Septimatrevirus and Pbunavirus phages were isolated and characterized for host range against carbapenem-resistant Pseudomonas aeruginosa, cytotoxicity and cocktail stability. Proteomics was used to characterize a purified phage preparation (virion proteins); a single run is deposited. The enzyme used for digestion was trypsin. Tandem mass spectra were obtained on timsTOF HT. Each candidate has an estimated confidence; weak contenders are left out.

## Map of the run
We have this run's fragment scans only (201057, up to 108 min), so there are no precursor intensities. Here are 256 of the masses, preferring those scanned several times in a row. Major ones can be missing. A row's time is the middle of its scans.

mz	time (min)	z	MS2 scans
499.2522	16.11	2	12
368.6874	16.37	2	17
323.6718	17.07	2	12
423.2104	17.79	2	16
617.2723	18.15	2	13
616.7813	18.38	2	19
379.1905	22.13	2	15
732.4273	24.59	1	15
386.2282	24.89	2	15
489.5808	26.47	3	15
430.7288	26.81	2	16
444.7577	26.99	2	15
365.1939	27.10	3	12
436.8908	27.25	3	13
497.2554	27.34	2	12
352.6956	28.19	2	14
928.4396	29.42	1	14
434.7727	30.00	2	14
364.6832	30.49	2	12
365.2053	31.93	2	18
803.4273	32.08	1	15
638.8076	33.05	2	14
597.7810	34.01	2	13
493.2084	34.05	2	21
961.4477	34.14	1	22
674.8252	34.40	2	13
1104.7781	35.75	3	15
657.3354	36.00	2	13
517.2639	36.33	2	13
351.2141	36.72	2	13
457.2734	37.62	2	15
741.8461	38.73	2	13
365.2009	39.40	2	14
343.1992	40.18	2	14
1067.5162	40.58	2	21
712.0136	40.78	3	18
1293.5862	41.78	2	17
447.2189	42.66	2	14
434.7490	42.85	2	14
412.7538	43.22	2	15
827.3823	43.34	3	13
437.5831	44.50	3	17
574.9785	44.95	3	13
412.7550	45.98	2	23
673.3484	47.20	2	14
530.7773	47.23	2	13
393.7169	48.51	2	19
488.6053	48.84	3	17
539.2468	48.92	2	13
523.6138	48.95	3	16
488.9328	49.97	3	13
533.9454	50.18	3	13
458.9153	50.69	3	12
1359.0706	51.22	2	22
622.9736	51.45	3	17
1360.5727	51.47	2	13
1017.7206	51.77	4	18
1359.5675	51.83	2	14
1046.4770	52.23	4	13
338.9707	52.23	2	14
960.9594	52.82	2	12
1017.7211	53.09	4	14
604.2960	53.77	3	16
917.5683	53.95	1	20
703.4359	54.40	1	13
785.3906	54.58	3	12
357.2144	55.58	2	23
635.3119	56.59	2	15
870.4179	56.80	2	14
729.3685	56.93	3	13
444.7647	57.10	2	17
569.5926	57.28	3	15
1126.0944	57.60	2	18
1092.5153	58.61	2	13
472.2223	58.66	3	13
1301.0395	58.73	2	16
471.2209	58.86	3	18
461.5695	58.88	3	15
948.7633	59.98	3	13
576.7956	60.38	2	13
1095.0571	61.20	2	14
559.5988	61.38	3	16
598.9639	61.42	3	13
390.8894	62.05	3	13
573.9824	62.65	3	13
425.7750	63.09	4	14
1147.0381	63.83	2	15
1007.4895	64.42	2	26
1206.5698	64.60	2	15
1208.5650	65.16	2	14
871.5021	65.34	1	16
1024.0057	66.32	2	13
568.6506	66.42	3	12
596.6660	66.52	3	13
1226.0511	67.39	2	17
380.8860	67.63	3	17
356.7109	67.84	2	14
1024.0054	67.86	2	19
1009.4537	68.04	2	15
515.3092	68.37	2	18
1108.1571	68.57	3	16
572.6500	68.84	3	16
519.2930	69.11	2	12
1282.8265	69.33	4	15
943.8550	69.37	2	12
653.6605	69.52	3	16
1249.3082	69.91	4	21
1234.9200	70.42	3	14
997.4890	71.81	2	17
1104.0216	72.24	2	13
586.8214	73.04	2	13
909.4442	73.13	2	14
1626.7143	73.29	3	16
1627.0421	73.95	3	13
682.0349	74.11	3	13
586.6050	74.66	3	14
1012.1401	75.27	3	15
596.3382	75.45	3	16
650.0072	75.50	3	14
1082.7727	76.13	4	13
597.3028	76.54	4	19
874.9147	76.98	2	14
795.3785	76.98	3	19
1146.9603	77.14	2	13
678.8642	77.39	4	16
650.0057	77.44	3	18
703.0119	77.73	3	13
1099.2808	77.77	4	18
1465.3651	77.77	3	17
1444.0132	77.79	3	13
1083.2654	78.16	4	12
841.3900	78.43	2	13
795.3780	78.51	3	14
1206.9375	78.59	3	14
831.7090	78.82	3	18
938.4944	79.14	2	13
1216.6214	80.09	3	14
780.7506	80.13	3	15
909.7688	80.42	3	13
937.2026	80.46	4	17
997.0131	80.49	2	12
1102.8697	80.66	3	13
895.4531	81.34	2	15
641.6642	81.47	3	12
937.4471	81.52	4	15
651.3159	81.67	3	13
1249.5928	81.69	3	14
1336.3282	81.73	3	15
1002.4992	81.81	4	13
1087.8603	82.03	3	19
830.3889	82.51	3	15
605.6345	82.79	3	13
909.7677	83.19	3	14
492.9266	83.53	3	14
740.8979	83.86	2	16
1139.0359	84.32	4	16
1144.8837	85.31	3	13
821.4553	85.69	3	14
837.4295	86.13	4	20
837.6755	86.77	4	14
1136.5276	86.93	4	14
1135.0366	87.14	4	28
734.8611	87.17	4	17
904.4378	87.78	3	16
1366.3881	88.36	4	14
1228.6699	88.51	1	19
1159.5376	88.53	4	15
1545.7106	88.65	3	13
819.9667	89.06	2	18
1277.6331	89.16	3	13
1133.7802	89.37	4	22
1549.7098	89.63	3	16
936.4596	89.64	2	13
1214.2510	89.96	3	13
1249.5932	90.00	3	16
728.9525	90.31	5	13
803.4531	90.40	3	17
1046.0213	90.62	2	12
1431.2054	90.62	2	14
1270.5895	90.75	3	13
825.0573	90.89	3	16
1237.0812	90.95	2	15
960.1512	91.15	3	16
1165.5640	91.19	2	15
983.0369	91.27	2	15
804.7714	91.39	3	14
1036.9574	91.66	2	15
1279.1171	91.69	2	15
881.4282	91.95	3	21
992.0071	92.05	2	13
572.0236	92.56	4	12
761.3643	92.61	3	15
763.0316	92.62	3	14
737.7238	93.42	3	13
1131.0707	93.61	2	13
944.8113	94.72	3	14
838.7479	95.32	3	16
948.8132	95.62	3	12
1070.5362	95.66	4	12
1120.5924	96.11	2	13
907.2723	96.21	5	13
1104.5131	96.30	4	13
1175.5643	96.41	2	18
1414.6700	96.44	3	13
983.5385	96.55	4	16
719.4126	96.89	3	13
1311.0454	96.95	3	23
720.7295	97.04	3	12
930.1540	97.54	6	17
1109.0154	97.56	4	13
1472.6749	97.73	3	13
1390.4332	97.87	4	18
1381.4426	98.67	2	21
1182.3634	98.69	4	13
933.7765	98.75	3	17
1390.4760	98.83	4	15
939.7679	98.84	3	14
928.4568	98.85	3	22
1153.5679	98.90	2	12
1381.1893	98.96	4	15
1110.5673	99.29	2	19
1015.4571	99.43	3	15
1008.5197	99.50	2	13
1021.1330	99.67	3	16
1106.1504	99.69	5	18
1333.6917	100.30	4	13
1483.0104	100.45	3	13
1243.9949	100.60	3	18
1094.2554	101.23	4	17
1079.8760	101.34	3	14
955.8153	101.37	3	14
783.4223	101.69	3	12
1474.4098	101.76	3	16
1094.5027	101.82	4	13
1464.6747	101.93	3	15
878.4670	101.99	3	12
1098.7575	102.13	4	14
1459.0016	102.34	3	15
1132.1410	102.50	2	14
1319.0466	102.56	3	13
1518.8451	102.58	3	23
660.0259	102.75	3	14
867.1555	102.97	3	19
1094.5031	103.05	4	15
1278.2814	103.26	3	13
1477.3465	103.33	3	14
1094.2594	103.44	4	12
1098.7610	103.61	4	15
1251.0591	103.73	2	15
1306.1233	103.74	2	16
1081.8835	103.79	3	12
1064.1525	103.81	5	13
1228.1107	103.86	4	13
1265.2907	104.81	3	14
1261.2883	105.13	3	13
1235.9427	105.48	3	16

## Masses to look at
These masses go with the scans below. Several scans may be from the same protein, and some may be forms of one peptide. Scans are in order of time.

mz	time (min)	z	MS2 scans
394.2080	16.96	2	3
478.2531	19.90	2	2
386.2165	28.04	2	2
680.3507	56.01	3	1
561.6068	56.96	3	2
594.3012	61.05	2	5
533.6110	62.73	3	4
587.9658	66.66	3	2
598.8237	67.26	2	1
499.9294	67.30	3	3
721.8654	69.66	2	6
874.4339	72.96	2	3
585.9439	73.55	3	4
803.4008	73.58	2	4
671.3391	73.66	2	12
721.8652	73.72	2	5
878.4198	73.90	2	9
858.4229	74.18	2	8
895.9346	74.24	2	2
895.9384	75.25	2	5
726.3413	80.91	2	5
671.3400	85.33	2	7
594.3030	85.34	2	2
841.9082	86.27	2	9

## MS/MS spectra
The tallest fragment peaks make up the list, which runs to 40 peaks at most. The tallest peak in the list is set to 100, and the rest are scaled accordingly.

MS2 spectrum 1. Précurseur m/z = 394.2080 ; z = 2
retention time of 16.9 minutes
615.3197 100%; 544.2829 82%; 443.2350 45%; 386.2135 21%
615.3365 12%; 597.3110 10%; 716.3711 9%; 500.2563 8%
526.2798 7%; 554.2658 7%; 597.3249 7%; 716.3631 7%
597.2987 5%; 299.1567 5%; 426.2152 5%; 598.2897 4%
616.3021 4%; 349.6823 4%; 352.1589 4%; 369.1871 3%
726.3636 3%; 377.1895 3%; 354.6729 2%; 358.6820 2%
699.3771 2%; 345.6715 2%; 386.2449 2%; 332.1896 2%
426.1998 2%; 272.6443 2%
Possible identities: {"ATATGPNR": "99%"}
From: Virion protein (A0A6M4B7P5, Pseudomonas phage Epa15)
Peak assignments:
272.6443	y5^2+
299.1567	y6-18^2+
349.6823	y7-18^2+
369.1871	y3-17
386.2135	y3
443.2350	y4
544.2829	y5
597.3110	y6-18
598.2897	y6-17
615.3197	y6
716.3711	y7

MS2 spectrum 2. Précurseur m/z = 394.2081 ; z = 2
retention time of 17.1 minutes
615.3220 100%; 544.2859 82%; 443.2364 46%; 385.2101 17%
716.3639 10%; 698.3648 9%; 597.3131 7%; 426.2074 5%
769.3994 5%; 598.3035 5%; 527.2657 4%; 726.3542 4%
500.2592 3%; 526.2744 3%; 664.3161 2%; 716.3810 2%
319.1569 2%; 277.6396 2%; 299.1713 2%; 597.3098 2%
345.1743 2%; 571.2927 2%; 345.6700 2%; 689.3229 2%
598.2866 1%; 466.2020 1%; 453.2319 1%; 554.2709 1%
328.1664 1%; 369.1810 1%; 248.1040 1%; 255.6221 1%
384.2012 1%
The same precursor as scan 1 and at about the same time. Shared peaks include that scan's y4, y5, y6 and y7.
Possible identities: {"ATATGPNR": "99%"}
From: Virion protein (A0A6M4B7P5, Pseudomonas phage Epa15)
Peak assignments:
345.1743	b4
369.1810	y3-17
426.2074	y4-17
443.2364	y4
526.2744	y5-18
527.2657	y5-17
544.2859	y5
597.3098	y6-18
598.2866	y6-17
615.3220	y6
698.3648	y7-18
716.3639	y7

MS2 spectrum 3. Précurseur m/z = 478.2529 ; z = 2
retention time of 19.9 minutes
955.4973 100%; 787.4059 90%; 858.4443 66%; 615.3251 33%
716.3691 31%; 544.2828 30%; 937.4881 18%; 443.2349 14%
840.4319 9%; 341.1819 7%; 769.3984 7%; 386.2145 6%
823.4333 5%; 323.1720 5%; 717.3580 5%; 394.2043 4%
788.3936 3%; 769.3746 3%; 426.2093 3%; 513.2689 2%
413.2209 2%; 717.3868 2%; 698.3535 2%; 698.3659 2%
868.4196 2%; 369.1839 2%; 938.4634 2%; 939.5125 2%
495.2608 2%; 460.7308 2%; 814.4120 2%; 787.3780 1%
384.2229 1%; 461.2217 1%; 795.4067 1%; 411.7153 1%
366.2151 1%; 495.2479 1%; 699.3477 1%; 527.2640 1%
Against scan 2, the neutral mass is about 168.09 Da heavier. Shared peaks include scan 2's y4, y5, y6 and y7. Moved by the same mass: scan 2's b4 to 513.2689 (b6 here).
Possible identities: {"PAATATGPNR": "99%"}
From: Virion protein (A0A6M4B7P5, Pseudomonas phage Epa15)
Peak assignments:
323.1720	b4-18
341.1819	b4
369.1839	y3-17
386.2145	y3
394.2043	y8^2+
426.2093	y4-17
443.2349	y4
495.2608	b6-18
513.2689	b6
527.2640	y5-17
544.2828	y5
615.3251	y6
698.3535	y7-18
699.3477	y7-17
716.3691	y7
769.3984	y8-18
787.4059	y8
840.4319	y9-18
858.4443	y9
955.4973	precursor

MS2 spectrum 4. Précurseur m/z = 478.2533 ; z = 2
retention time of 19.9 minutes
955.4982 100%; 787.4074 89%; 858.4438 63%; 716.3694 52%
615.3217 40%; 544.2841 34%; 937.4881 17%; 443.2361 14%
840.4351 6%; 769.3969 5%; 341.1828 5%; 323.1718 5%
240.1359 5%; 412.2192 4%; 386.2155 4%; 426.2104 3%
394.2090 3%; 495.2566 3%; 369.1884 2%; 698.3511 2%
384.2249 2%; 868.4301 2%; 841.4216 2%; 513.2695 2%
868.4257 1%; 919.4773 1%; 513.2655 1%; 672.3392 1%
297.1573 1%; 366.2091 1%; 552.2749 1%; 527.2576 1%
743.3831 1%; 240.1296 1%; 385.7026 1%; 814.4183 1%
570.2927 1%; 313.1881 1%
Same precursor as scan 3 and at about the same time. Recurring here: scan 3's y3, y4, y5, y6, y7, y8, y8^2+ and y9.
Possible identities: {"PAATATGPNR": "99%"}
From: Virion protein (A0A6M4B7P5, Pseudomonas phage Epa15)
Peak assignments:
240.1359	b3
313.1881	a4
323.1718	b4-18
341.1828	b4
369.1884	y3-17
384.2249	a5
386.2155	y3
394.2090	y8^2+
412.2192	b5
426.2104	y4-17
443.2361	y4
495.2566	b6-18
513.2655	b6
527.2576	y5-17
544.2841	y5
552.2749	b7-18
570.2927	b7
615.3217	y6
716.3694	y7
769.3969	y8-18
787.4074	y8
840.4351	y9-18
841.4216	y9-17
858.4438	y9
955.4982	precursor

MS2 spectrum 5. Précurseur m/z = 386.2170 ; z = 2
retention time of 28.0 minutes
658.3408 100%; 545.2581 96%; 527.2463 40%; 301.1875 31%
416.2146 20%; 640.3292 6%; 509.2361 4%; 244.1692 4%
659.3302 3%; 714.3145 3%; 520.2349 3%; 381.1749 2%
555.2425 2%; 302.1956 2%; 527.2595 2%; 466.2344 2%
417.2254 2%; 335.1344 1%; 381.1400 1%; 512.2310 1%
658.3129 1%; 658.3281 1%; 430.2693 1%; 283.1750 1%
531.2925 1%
Possible identities: {"LIEDGPK": "99%"}
From: Virion protein (A0A6M4B7P5, Pseudomonas phage Epa15)
Peak assignments:
244.1692	y2
283.1750	y3-18
301.1875	y3
416.2146	y4
527.2463	y5-18
545.2581	y5
640.3292	y6-18
658.3408	y6

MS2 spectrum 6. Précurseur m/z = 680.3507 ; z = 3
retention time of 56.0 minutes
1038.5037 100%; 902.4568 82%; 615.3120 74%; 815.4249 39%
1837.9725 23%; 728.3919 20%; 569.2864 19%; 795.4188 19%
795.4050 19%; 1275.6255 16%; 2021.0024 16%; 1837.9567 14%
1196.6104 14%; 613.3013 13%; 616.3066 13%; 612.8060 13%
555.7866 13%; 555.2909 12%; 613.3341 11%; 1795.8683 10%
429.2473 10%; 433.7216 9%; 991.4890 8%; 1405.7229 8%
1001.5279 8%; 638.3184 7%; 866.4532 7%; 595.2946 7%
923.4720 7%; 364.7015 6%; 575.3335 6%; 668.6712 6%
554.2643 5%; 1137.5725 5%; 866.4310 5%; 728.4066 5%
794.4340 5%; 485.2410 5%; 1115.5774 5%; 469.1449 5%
Possible identities: unassigned

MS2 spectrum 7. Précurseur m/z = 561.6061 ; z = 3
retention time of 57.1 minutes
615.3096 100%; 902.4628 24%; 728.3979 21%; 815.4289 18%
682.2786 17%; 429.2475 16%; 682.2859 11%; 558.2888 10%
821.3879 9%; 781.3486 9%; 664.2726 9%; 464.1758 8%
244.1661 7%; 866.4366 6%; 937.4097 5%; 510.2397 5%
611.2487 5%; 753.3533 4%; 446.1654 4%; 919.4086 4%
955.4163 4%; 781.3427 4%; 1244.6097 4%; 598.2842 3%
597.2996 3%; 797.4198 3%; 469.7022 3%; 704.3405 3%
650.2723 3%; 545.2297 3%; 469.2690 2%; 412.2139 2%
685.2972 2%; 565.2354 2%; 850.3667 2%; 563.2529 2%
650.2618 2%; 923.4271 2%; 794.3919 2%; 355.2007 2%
Possible identities: no peptide assigned

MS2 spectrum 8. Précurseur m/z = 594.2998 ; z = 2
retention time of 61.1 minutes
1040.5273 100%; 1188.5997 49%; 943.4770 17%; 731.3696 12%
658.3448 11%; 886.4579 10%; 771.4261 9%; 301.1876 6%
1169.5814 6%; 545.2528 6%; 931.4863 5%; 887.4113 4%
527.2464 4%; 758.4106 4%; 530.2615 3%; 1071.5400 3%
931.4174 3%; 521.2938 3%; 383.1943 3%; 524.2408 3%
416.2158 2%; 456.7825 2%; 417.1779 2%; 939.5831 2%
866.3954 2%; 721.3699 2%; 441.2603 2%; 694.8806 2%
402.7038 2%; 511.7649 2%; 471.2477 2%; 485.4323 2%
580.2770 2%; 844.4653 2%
Relative to scan 5, the neutral mass is about 416.17 Da heavier. The peaks in common include that scan's y3, y4, y5 and y6.
Possible identities: {"FPGDLIEDGPK": "99%"}
From: Virion protein (A0A6M4B7P5, Pseudomonas phage Epa15)
Peak assignments:
301.1876	y3
383.1943	int. PGDL
416.2158	y4
417.1779	b4
471.2477	int. DLIE
511.7649	y10-18^2+
527.2464	y5-18
530.2615	b5
545.2528	y5
658.3448	y6
771.4261	y7
886.4579	y8
887.4113	b8
943.4770	y9
1040.5273	y10

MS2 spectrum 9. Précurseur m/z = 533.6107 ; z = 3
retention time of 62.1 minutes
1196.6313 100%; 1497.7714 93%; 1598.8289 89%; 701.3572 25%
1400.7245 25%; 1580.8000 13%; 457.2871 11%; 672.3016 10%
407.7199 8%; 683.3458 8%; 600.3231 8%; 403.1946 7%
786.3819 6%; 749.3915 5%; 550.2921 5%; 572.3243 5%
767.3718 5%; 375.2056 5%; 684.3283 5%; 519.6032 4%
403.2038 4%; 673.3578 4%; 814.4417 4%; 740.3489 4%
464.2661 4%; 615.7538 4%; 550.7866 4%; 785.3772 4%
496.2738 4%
Possible identities: {"TPGFPGDLIEDGPKR": "99%"}
From: Virion protein (A0A6M4B7P5, Pseudomonas phage Epa15)
Peak assignments:
375.2056	a4
403.1946	b4
407.7199	y7^2+
457.2871	y4
464.2661	y8^2+
496.2738	int. PGDLI
550.2921	y10^2+
572.3243	y5
672.3016	b7
683.3458	y6-18
684.3283	y6-17
701.3572	y6
749.3915	y14^2+
767.3718	b8-18
785.3772	b8
814.4417	y7
1196.6313	y11
1400.7245	y13
1497.7714	y14

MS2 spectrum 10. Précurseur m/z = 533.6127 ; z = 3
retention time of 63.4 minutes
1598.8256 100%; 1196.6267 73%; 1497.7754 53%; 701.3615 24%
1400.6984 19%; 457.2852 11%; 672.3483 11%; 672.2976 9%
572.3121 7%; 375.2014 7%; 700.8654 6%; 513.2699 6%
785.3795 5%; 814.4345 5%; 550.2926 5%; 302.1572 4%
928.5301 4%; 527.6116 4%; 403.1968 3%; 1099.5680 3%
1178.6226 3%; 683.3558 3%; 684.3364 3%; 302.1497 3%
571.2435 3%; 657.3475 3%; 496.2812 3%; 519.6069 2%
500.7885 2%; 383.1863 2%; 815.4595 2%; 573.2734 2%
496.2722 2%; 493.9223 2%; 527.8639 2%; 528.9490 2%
The same precursor as scan 9. Shared peaks include scan 9's y4, y5, y6, y7, y10^2+, y11, y13 and y14.
Possible identities: {"TPGFPGDLIEDGPKR": "99%"}
From: Virion protein (A0A6M4B7P5, Pseudomonas phage Epa15)
Peak assignments:
302.1497	int. PGF
375.2014	a4
403.1968	b4
457.2852	y4
496.2722	int. PGDLI
513.2699	y9-17^2+
527.6116	precursor-18^3+
550.2926	y10^2+
572.3121	y5
672.2976	b7
672.3483	y12^2+
683.3558	y6-18
684.3364	y6-17
700.8654	y13^2+
701.3615	y6
785.3795	b8
814.4345	y7
1099.5680	y10
1178.6226	y11-18
1196.6267	y11
1400.6984	y13
1497.7754	y14

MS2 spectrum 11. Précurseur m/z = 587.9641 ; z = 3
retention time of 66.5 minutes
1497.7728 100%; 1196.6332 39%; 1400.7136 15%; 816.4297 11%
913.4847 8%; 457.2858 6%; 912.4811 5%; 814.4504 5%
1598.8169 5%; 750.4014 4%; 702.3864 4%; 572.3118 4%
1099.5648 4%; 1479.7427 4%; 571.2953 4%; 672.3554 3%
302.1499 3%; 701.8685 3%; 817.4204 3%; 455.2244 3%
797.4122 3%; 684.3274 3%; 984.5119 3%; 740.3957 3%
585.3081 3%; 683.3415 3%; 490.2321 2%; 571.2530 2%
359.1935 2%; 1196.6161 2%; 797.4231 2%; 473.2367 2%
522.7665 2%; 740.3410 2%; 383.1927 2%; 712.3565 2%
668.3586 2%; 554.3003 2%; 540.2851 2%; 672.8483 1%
Compared with scan 10, the neutral mass is about 163.05 Da heavier. The peaks in common include that scan's y4, y5, y7, y10, y11, y12^2+, y13 and y14.
Possible identities: {"YTPGFPGDLIEDGPKR": "99%"}
From: Virion protein (A0A6M4B7P5, Pseudomonas phage Epa15)
Peak assignments:
302.1499	int. PGF
383.1927	int. PGDL
457.2858	y4
554.3003	y5-18
571.2530	int. PGFPGD
572.3118	y5
672.3554	y12^2+
683.3415	y6-18
684.3274	y6-17
740.3957	y14-18^2+
797.4122	y7-17
814.4504	y7
1099.5648	y10
1196.6332	y11
1400.7136	y13
1479.7427	y14-18
1497.7728	y14
1598.8169	y15

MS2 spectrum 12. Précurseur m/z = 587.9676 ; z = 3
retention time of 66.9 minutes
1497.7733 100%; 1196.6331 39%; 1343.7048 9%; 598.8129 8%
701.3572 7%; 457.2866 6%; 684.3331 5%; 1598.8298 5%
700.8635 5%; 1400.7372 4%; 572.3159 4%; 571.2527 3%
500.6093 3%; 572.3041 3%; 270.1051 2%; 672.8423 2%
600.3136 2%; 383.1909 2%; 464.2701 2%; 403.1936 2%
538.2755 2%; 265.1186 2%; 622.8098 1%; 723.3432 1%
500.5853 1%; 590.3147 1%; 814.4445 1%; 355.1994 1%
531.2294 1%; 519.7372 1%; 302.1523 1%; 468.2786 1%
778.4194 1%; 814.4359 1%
The same precursor as scan 11 and at about the same time. The peaks in common include scan 11's y4, y5, y7, y11, y13, y14 and y15.
Possible identities: {"YTPGFPGDLIEDGPKR": "99%"}
From: Virion protein (A0A6M4B7P5, Pseudomonas phage Epa15)
Peak assignments:
265.1186	b2
302.1523	int. PGF
383.1909	int. PGDL
457.2866	y4
464.2701	y8^2+
571.2527	int. PGFPGD
572.3159	y5
590.3147	y11-17^2+
598.8129	y11^2+
684.3331	y6-17
700.8635	y13^2+
701.3572	y6
814.4445	y7
1196.6331	y11
1343.7048	y12
1400.7372	y13
1497.7733	y14
1598.8298	y15

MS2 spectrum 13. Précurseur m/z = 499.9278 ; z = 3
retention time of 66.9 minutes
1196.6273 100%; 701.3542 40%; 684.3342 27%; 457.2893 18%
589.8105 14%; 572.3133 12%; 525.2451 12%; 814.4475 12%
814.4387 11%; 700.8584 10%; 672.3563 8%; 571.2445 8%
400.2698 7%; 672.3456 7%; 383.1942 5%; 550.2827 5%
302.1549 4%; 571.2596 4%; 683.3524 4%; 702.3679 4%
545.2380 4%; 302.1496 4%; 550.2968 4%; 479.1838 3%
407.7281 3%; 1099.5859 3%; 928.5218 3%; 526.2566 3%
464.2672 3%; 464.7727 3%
Compared with scan 9, this peptide measures about 101.05 Da lighter. Shared peaks include scan 9's y4, y5, y6, y7, y7^2+, y8^2+, y10^2+ and y11. Shifted by that mass: scan 9's b4 to 302.1496 (b3 here), b7 to 571.2445 (b6 here), b8 to 684.3342 (b7 here).
Possible identities: {"PGFPGDLIEDGPKR": "99%"}
From: Virion protein (A0A6M4B7P5, Pseudomonas phage Epa15)
Peak assignments:
302.1496	b3
383.1942	int. PGDL
400.2698	y3
407.7281	y7^2+
457.2893	y4
464.2672	y8^2+
464.7727	y8^2+ isotope
550.2968	y10^2+
571.2445	b6
572.3133	y5
589.8105	y11-18^2+
672.3563	y12^2+
683.3524	y6-18
684.3342	b7
700.8584	y13^2+
701.3542	y6
814.4387	y7
1099.5859	y10
1196.6273	y11

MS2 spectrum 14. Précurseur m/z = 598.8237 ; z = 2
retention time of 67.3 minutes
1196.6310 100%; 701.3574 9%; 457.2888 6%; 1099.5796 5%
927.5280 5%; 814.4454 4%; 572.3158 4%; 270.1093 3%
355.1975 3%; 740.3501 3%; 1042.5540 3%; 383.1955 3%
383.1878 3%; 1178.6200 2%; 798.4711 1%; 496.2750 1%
Against scan 13, the neutral mass is about 301.13 Da lighter. The peaks in common include that scan's y4, y5, y6, y7 and y10. Shifted by that mass: that scan's b6 to 270.1093 (b3 here), b7 to 383.1955 (b4 here).
Possible identities: {"PGDLIEDGPKR": "99%"}
From: Virion protein (A0A6M4B7P5, Pseudomonas phage Epa15)
Peak assignments:
270.1093	b3
355.1975	a4
383.1955	b4
457.2888	y4
496.2750	b5
572.3158	y5
701.3574	y6
740.3501	b7
814.4454	y7
927.5280	y8
1042.5540	y9
1099.5796	y10
1196.6310	precursor

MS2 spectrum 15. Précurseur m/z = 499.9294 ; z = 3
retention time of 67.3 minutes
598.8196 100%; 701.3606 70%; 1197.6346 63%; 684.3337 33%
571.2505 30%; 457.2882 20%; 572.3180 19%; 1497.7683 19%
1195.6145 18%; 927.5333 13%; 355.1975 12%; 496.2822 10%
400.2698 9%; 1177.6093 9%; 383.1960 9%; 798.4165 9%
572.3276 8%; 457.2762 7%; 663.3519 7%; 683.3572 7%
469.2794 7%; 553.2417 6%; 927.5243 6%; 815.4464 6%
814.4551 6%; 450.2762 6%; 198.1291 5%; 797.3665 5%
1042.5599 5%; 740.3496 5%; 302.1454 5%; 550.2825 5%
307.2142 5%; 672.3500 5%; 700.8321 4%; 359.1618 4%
The same precursor as scan 13 and at about the same time. Shared peaks include scan 13's b6, b7, y3, y4, y5, y6, y7 and y12^2+.
Possible identities: {"PGFPGDLIEDGPKR": "99%"}
From: Virion protein (A0A6M4B7P5, Pseudomonas phage Epa15)
Peak assignments:
302.1454	b3
400.2698	y3
457.2882	y4
550.2825	y10^2+
553.2417	b6-18
571.2505	b6
572.3180	y5
598.8196	y11^2+
663.3519	y12-18^2+
672.3500	y12^2+
683.3572	y6-18
684.3337	b7
701.3606	y6
814.4551	y7
927.5243	y8
1042.5599	y9
1497.7683	precursor

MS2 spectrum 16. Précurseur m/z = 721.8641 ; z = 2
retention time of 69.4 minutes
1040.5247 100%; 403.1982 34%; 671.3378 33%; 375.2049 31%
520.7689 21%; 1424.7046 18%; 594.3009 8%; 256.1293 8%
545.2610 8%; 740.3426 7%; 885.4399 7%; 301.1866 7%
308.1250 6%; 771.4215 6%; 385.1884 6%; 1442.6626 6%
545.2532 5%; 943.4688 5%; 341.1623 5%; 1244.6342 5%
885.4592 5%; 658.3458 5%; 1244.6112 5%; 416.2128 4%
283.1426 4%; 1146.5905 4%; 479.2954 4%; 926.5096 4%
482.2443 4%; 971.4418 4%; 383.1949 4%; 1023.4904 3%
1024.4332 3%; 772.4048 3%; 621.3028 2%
Compared with scan 9, this peptide measures about 156.10 Da lighter. The peaks in common include that scan's b4. Moved by the same mass: scan 9's y4 to 301.1866 (y3 here), y6 to 545.2532 (y5 here), y7 to 658.3458 (y6 here), y11 to 1040.5247 (y10 here), y13 to 1244.6112 (y12 here).
Possible identities: {"TPGFPGDLIEDGPK": "99%"}
From: Virion protein (A0A6M4B7P5, Pseudomonas phage Epa15)
Peak assignments:
256.1293	b3
301.1866	y3
375.2049	a4
383.1949	int. PGDL
385.1884	b4-18
403.1982	b4
416.2128	y4
482.2443	b5-18
520.7689	y10^2+
545.2532	y5
594.3009	y11^2+
658.3458	y6
671.3378	y13^2+
771.4215	y7
943.4688	y9
1023.4904	y10-17
1040.5247	y10
1244.6112	y12

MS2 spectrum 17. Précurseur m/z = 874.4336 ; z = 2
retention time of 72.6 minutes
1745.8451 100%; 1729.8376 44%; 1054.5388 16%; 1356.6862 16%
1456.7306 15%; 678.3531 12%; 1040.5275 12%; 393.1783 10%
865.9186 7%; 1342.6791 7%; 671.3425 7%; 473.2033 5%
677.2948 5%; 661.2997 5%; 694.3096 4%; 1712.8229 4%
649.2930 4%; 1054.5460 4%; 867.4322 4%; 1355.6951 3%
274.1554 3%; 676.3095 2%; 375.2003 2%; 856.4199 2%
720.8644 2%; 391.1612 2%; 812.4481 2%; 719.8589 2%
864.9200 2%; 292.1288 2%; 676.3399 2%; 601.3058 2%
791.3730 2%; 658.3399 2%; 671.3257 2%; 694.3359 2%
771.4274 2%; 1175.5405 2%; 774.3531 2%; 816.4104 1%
Possible identities: no reliable match

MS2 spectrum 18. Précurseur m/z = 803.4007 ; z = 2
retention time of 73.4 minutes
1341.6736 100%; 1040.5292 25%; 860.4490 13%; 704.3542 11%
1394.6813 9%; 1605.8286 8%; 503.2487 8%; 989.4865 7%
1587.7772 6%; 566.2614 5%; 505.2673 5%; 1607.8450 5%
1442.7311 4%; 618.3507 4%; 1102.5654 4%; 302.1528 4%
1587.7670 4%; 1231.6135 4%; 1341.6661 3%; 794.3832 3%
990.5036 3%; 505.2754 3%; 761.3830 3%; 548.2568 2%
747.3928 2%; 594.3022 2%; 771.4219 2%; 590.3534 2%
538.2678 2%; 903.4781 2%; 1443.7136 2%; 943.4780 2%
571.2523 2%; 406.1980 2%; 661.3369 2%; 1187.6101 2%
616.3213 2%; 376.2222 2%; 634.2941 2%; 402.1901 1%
Against scan 11, the neutral mass is about 156.08 Da lighter. Moved by the same mass, divided by the ion's charge: that scan's y10 to 943.4780 (y9 here), y11 to 1040.5292 (y10 here), y12^2+ to 594.3022 (y11^2+ here), y14 to 1341.6661 (y13 here), y15 to 1442.7311 (y14 here).
Possible identities: {"YTPGFPGDLIEDGPK": "90%"}
From: Virion protein (A0A6M4B7P5, Pseudomonas phage Epa15)
Peak assignments:
538.2678	a5
548.2568	b5-18
566.2614	b5
594.3022	y11^2+
771.4219	y7
794.3832	precursor-18^2+
943.4780	y9
1040.5292	y10
1187.6101	y11
1341.6661	y13
1442.7311	y14

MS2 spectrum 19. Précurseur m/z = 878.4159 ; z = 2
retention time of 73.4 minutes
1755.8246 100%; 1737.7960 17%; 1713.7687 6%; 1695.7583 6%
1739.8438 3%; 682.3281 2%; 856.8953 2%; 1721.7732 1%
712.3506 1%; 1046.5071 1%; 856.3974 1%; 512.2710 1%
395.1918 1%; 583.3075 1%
Possible identities: {"QYTPGFPGDLIEDGPK plus a sodium ion in place of a proton (+21.982 Da), site not determined": "40%"}
From: Virion protein (A0A6M4B7P5, Pseudomonas phage Epa15), if the peptide is right
Peak assignments:
682.3281	y13^2+
1755.8246	precursor

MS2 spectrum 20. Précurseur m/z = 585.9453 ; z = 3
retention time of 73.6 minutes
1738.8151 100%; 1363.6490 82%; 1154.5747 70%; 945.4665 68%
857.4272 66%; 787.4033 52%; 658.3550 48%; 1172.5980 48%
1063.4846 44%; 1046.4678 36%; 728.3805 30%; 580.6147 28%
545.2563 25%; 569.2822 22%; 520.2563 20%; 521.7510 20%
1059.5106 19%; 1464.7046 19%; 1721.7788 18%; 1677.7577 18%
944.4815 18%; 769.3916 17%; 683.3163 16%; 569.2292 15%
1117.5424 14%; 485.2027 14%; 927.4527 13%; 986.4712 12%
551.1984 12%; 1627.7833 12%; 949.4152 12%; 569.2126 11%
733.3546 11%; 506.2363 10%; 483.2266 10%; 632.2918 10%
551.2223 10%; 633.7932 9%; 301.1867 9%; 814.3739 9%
Possible identities: {"QYTPGFPGDLIEDGPK plus a sodium ion in place of a proton (+21.982 Da), site not determined": "40%"}
From: Virion protein (A0A6M4B7P5, Pseudomonas phage Epa15), if the peptide is right
Peak assignments:
301.1867	y3
483.2266	y9^2+
545.2563	y5
633.7932	y12^2+
814.3739	y15^2+
1363.6490	y13
1464.7046	y14
1627.7833	y15

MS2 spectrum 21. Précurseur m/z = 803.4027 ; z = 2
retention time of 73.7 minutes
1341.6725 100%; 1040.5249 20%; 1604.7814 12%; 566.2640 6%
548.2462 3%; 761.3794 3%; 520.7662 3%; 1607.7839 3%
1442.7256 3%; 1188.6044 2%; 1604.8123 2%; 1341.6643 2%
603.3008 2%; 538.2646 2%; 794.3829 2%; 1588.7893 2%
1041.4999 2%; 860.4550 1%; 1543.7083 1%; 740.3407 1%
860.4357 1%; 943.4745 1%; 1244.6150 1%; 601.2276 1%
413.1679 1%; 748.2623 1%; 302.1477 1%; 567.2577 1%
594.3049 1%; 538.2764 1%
The same precursor as scan 18 and at about the same time. The peaks in common include that scan's b5, y9, y10, y11^2+, y13 and y14.
Possible identities: {"YTPGFPGDLIEDGPK": "90%"}
From: Virion protein (A0A6M4B7P5, Pseudomonas phage Epa15)
Peak assignments:
520.7662	y10^2+
538.2646	a5
548.2462	b5-18
566.2640	b5
594.3049	y11^2+
794.3829	precursor-18^2+
943.4745	y9
1040.5249	y10
1244.6150	y12
1341.6725	y13
1442.7256	y14

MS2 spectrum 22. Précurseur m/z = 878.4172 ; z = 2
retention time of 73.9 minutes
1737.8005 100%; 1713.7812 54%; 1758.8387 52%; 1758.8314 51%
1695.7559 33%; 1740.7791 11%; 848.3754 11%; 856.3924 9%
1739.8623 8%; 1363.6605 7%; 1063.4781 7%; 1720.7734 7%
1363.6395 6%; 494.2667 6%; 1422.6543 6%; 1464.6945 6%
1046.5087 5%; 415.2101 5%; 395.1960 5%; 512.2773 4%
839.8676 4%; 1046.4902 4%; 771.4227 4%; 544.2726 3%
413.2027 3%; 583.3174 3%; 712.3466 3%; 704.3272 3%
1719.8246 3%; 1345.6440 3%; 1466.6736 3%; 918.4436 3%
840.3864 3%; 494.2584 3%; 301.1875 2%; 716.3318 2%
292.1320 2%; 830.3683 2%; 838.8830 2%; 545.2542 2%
Possible identities: {"QYTPGFPGDLIEDGPK and a sodium ion in place of a proton (+21.982 Da), position not fixed by the fragments": "40%"}
From: Virion protein (A0A6M4B7P5, Pseudomonas phage Epa15), if the peptide is right
Peak assignments:
292.1320	b2
301.1875	y3
545.2542	y5
771.4227	y7
830.3683	b8-18
1345.6440	y13-18
1363.6605	y13
1464.6945	y14

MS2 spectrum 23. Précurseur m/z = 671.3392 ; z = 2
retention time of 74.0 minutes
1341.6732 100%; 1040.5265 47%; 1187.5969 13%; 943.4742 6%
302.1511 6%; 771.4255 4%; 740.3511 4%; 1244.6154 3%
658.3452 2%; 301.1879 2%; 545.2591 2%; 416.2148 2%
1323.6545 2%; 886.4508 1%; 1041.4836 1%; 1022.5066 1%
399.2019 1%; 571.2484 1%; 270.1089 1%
Relative to scan 16, the neutral mass is about 101.05 Da lighter. Shared peaks include scan 16's y3, y4, y5, y6, y7, y9, y10 and y12. Moved by the same mass: scan 16's b4 to 302.1511 (b3 here).
Possible identities: {"PGFPGDLIEDGPK": "99%"}
From: Virion protein (A0A6M4B7P5, Pseudomonas phage Epa15)
Peak assignments:
270.1089	int. PGD
301.1879	y3
302.1511	b3
399.2019	b4
416.2148	y4
545.2591	y5
571.2484	b6
658.3452	y6
771.4255	y7
886.4508	y8
943.4742	y9
1022.5066	y10-18
1040.5265	y10
1041.4836	b10
1187.5969	y11
1244.6154	y12
1341.6732	precursor

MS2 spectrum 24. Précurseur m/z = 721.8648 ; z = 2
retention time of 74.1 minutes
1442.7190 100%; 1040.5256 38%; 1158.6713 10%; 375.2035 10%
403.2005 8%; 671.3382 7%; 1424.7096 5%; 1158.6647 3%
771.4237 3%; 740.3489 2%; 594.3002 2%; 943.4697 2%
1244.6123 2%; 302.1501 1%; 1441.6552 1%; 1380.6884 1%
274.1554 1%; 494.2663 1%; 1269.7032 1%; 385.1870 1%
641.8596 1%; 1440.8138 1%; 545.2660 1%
The same precursor as scan 16, but 5 min later. Shared peaks include scan 16's b4, y7, y9, y10, y11^2+, y12 and y13^2+.
Possible identities: {"TPGFPGDLIEDGPK": "99%"}
From: Virion protein (A0A6M4B7P5, Pseudomonas phage Epa15)
Peak assignments:
302.1501	int. PGF
375.2035	a4
385.1870	b4-18
403.2005	b4
594.3002	y11^2+
671.3382	y13^2+
771.4237	y7
943.4697	y9
1040.5256	y10
1244.6123	y12
1442.7190	precursor

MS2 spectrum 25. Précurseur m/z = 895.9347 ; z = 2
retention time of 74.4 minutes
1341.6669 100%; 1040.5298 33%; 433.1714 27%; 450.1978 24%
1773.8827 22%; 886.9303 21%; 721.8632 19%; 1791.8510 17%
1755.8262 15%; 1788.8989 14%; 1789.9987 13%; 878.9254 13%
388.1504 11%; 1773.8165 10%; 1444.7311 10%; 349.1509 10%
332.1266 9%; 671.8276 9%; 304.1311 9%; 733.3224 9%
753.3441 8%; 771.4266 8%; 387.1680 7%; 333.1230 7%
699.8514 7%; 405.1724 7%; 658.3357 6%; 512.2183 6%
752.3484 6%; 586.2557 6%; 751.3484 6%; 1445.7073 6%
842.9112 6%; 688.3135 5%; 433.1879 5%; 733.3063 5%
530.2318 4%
Possible identities: {"[Carbamidomethyl]-QYTPGFPGDLIEDGPK": "40%"}
From: Virion protein (A0A6M4B7P5, Pseudomonas phage Epa15), if the peptide is right
Peak assignments:
332.1266	b2-17
349.1509	b2
433.1714	b3-17
450.1978	b3
530.2318	b4-17
586.2557	b5-18
658.3357	y6
721.8632	y14^2+
733.3224	b6-18
751.3484	b6
771.4266	y7
886.9303	precursor-18^2+
1040.5298	y10
1341.6669	y13

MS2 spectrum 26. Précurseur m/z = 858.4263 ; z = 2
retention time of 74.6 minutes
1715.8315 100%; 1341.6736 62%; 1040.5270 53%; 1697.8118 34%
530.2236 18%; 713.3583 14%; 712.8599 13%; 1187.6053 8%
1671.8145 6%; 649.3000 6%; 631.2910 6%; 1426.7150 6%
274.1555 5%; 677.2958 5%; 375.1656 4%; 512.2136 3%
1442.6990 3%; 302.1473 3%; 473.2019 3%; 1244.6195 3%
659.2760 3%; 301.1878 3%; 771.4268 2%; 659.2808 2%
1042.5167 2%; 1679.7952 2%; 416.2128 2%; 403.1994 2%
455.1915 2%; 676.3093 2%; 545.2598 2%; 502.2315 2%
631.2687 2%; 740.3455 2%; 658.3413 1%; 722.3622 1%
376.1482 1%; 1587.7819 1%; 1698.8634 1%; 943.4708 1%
Relative to scan 21, this peptide measures about 110.05 Da heavier. Shared peaks include that scan's y9, y10, y12 and y13. Shifted by that mass: that scan's b5 to 676.3093 (b6 here).
Possible identities: {"QYT[Dehydrated]PGFPGDLIEDGPK": "90%"}
From: Virion protein (A0A6M4B7P5, Pseudomonas phage Epa15)
Peak assignments:
301.1878	y3
375.1656	b3
416.2128	y4
455.1915	b4-17
512.2136	b5-17
545.2598	y5
658.3413	y6
659.2808	b6-17
676.3093	b6
712.8599	y14^2+
713.3583	y14^2+ isotope
771.4268	y7
943.4708	y9
1040.5270	y10
1187.6053	y11
1244.6195	y12
1341.6736	y13
1587.7819	y15
1715.8315	precursor

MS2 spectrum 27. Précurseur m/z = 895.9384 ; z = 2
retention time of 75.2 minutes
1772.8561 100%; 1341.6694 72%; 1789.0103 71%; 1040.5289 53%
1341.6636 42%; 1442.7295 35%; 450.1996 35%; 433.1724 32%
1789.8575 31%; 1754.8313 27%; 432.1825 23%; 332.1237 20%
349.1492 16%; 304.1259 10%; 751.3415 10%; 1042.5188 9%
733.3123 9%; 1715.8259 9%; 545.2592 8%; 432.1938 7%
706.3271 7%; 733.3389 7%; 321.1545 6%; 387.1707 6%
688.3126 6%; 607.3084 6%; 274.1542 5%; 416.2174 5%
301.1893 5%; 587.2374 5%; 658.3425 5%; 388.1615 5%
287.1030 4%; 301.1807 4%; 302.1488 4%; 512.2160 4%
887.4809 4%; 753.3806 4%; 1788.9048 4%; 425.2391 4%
Possible identities: {"[Carbamidomethyl]-QYTPGFPGDLIEDGPK": "35%"}
From: Virion protein (A0A6M4B7P5, Pseudomonas phage Epa15), if the peptide is right
Peak assignments:
301.1893	y3
302.1488	int. PGF
321.1545	a2
332.1237	b2-17
349.1492	b2
416.2174	y4
432.1825	b3-18
433.1724	b3-17
450.1996	b3
545.2592	y5
658.3425	y6
733.3389	b6-18
751.3415	b6
1040.5289	y10
1341.6694	y13
1442.7295	y14

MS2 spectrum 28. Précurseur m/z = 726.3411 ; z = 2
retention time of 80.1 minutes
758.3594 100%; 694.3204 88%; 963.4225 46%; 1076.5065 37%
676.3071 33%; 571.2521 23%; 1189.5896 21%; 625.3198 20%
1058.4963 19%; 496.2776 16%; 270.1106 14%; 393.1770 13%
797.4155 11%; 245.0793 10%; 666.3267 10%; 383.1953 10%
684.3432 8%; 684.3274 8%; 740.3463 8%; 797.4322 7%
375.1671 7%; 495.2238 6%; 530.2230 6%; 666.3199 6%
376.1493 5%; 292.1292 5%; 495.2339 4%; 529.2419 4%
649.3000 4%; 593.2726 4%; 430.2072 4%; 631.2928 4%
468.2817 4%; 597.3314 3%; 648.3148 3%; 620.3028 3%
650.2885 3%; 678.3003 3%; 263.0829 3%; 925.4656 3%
Possible identities: {"QYTPGFPGDLIED": "99%"}
From: Virion protein (A0A6M4B7P5, Pseudomonas phage Epa15)
Peak assignments:
245.0793	y2-18
270.1106	int. PGD
292.1292	b2
375.1671	b3-18
376.1493	b3-17
383.1953	int. PGDL
393.1770	b3
496.2776	int. PGDLI
529.2419	b5-18
530.2230	b5-17
571.2521	int. PGFPGD
625.3198	int. PGDLIE
666.3267	a6
676.3071	b6-18
694.3204	b6
740.3463	y7-18
758.3594	y7
963.4225	b9
1058.4963	b10-18
1076.5065	b10
1189.5896	b11

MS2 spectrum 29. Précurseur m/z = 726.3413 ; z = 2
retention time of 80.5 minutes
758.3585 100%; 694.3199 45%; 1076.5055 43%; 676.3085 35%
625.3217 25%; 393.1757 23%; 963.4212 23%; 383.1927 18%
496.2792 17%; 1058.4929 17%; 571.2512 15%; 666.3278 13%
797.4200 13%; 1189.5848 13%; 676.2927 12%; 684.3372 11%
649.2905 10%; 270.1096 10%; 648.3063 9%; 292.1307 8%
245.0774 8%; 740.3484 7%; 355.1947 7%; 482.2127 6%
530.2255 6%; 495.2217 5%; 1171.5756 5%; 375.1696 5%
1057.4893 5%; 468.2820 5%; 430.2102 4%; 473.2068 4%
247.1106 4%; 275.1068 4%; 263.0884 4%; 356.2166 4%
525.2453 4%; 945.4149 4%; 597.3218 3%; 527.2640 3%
Same precursor as scan 28 and at about the same time. The peaks in common include scan 28's b2, b3, b6, b9, b10, b11 and y7.
Possible identities: {"QYTPGFPGDLIED": "99%"}
From: Virion protein (A0A6M4B7P5, Pseudomonas phage Epa15)
Peak assignments:
245.0774	y2-18
263.0884	y2
270.1096	int. PGD
275.1068	b2-17
292.1307	b2
356.2166	int. LIE
375.1696	b3-18
383.1927	int. PGDL
393.1757	b3
473.2068	b4-17
496.2792	int. PGDLI
530.2255	b5-17
571.2512	int. PGFPGD
625.3217	int. PGDLIE
666.3278	a6
676.3085	b6-18
694.3199	b6
740.3484	y7-18
758.3585	y7
945.4149	b9-18
963.4212	b9
1058.4929	b10-18
1076.5055	b10
1171.5756	b11-18
1189.5848	b11

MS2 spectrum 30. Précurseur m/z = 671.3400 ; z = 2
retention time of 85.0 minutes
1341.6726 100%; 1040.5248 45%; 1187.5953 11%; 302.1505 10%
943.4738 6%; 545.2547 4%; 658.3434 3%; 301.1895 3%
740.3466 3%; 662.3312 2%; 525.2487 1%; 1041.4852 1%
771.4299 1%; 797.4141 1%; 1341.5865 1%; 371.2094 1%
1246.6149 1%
Same precursor as scan 23, but 11 min later. Recurring here: that scan's b10, y3, y5, y6, y7, y9, y10 and y11.
Possible identities: {"PGFPGDLIEDGPK": "99%"}
From: Virion protein (A0A6M4B7P5, Pseudomonas phage Epa15)
Peak assignments:
301.1895	y3
302.1505	b3
545.2547	y5
658.3434	y6
662.3312	precursor-18^2+
771.4299	y7
797.4141	b8
943.4738	y9
1040.5248	y10
1041.4852	b10
1187.5953	y11
1341.6726	precursor

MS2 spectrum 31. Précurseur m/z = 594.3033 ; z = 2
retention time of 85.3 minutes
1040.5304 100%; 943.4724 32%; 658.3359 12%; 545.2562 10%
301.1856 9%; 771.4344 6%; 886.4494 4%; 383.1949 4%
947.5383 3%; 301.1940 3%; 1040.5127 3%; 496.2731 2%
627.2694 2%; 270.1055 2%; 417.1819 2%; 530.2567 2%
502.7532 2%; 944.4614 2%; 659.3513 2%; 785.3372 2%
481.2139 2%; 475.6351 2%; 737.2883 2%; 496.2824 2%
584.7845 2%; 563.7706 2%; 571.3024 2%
Same precursor as scan 8, but 24 min later. Recurring here: scan 8's b5, y3, y5, y6, y7, y8, y9 and y10.
Possible identities: {"FPGDLIEDGPK": "99%"}
From: Virion protein (A0A6M4B7P5, Pseudomonas phage Epa15)
Peak assignments:
301.1856	y3
383.1949	int. PGDL
417.1819	b4
496.2731	int. PGDLI
530.2567	b5
545.2562	y5
658.3359	y6
771.4344	y7
886.4494	y8
943.4724	y9
1040.5304	y10

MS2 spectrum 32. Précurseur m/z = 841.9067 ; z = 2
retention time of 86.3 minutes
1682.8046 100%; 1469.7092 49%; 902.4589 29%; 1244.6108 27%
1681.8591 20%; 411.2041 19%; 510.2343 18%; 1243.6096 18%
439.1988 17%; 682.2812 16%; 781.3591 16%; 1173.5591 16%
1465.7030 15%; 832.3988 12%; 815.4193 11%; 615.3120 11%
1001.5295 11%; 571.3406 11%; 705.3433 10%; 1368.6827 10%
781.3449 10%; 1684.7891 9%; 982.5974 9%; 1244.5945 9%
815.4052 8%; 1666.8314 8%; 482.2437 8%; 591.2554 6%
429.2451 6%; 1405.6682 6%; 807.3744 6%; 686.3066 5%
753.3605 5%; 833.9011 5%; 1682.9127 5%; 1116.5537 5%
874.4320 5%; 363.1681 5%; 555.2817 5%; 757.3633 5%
Possible identities: unidentified

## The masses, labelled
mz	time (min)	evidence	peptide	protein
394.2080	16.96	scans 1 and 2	ATATGPNR	Virion protein (A0A6M4B7P5)
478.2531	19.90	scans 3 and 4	PAATATGPNR	Virion protein (A0A6M4B7P5)
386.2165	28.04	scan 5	LIEDGPK	Virion protein (A0A6M4B7P5)
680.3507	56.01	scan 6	unassigned	-
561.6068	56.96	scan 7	unassigned	-
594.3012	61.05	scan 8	FPGDLIEDGPK	Virion protein (A0A6M4B7P5)
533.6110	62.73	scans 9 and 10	TPGFPGDLIEDGPKR	Virion protein (A0A6M4B7P5)
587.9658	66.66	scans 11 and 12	YTPGFPGDLIEDGPKR	Virion protein (A0A6M4B7P5)
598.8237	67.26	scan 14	PGDLIEDGPKR	Virion protein (A0A6M4B7P5)
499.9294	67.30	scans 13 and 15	PGFPGDLIEDGPKR	Virion protein (A0A6M4B7P5)
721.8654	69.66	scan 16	TPGFPGDLIEDGPK	Virion protein (A0A6M4B7P5)
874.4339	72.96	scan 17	unassigned	-
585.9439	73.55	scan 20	QYTPGFPGDLIEDGPK + a sodium ion in place of a proton (+21.982 Da) (site open) (only a guess)	Virion protein (A0A6M4B7P5), if the peptide is right
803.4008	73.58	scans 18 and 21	YTPGFPGDLIEDGPK	Virion protein (A0A6M4B7P5)
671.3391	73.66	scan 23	PGFPGDLIEDGPK	Virion protein (A0A6M4B7P5)
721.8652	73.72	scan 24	TPGFPGDLIEDGPK	Virion protein (A0A6M4B7P5)
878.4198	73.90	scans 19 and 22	QYTPGFPGDLIEDGPK plus a sodium ion in place of a proton (+21.982 Da), site not determined (only a guess)	Virion protein (A0A6M4B7P5), if the peptide is right
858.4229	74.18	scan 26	QYT[Dehydrated]PGFPGDLIEDGPK	Virion protein (A0A6M4B7P5)
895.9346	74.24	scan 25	[Carbamidomethyl]-QYTPGFPGDLIEDGPK (only a guess)	Virion protein (A0A6M4B7P5), if the peptide is right
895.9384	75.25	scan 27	[Carbamidomethyl]-QYTPGFPGDLIEDGPK (only a guess)	Virion protein (A0A6M4B7P5), if the peptide is right
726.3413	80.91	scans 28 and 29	QYTPGFPGDLIED	Virion protein (A0A6M4B7P5)
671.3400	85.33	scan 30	PGFPGDLIEDGPK	Virion protein (A0A6M4B7P5)
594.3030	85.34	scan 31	FPGDLIEDGPK	Virion protein (A0A6M4B7P5)
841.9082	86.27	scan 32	unassigned	-

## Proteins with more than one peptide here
- Scans 1, 2, 3, 4, 5, 8, 9, 10, 11, 12, 13, 14, 15, 16, 18, 21, 23, 24, 26, 28, 29, 30 and 31: 13 peptides of Virion protein (A0A6M4B7P5, Pseudomonas phage Epa15). These scans cover residues 9-25 and 39-48 of its 211 residues. Scans 19, 20, 22, 25 and 27 may belong here too.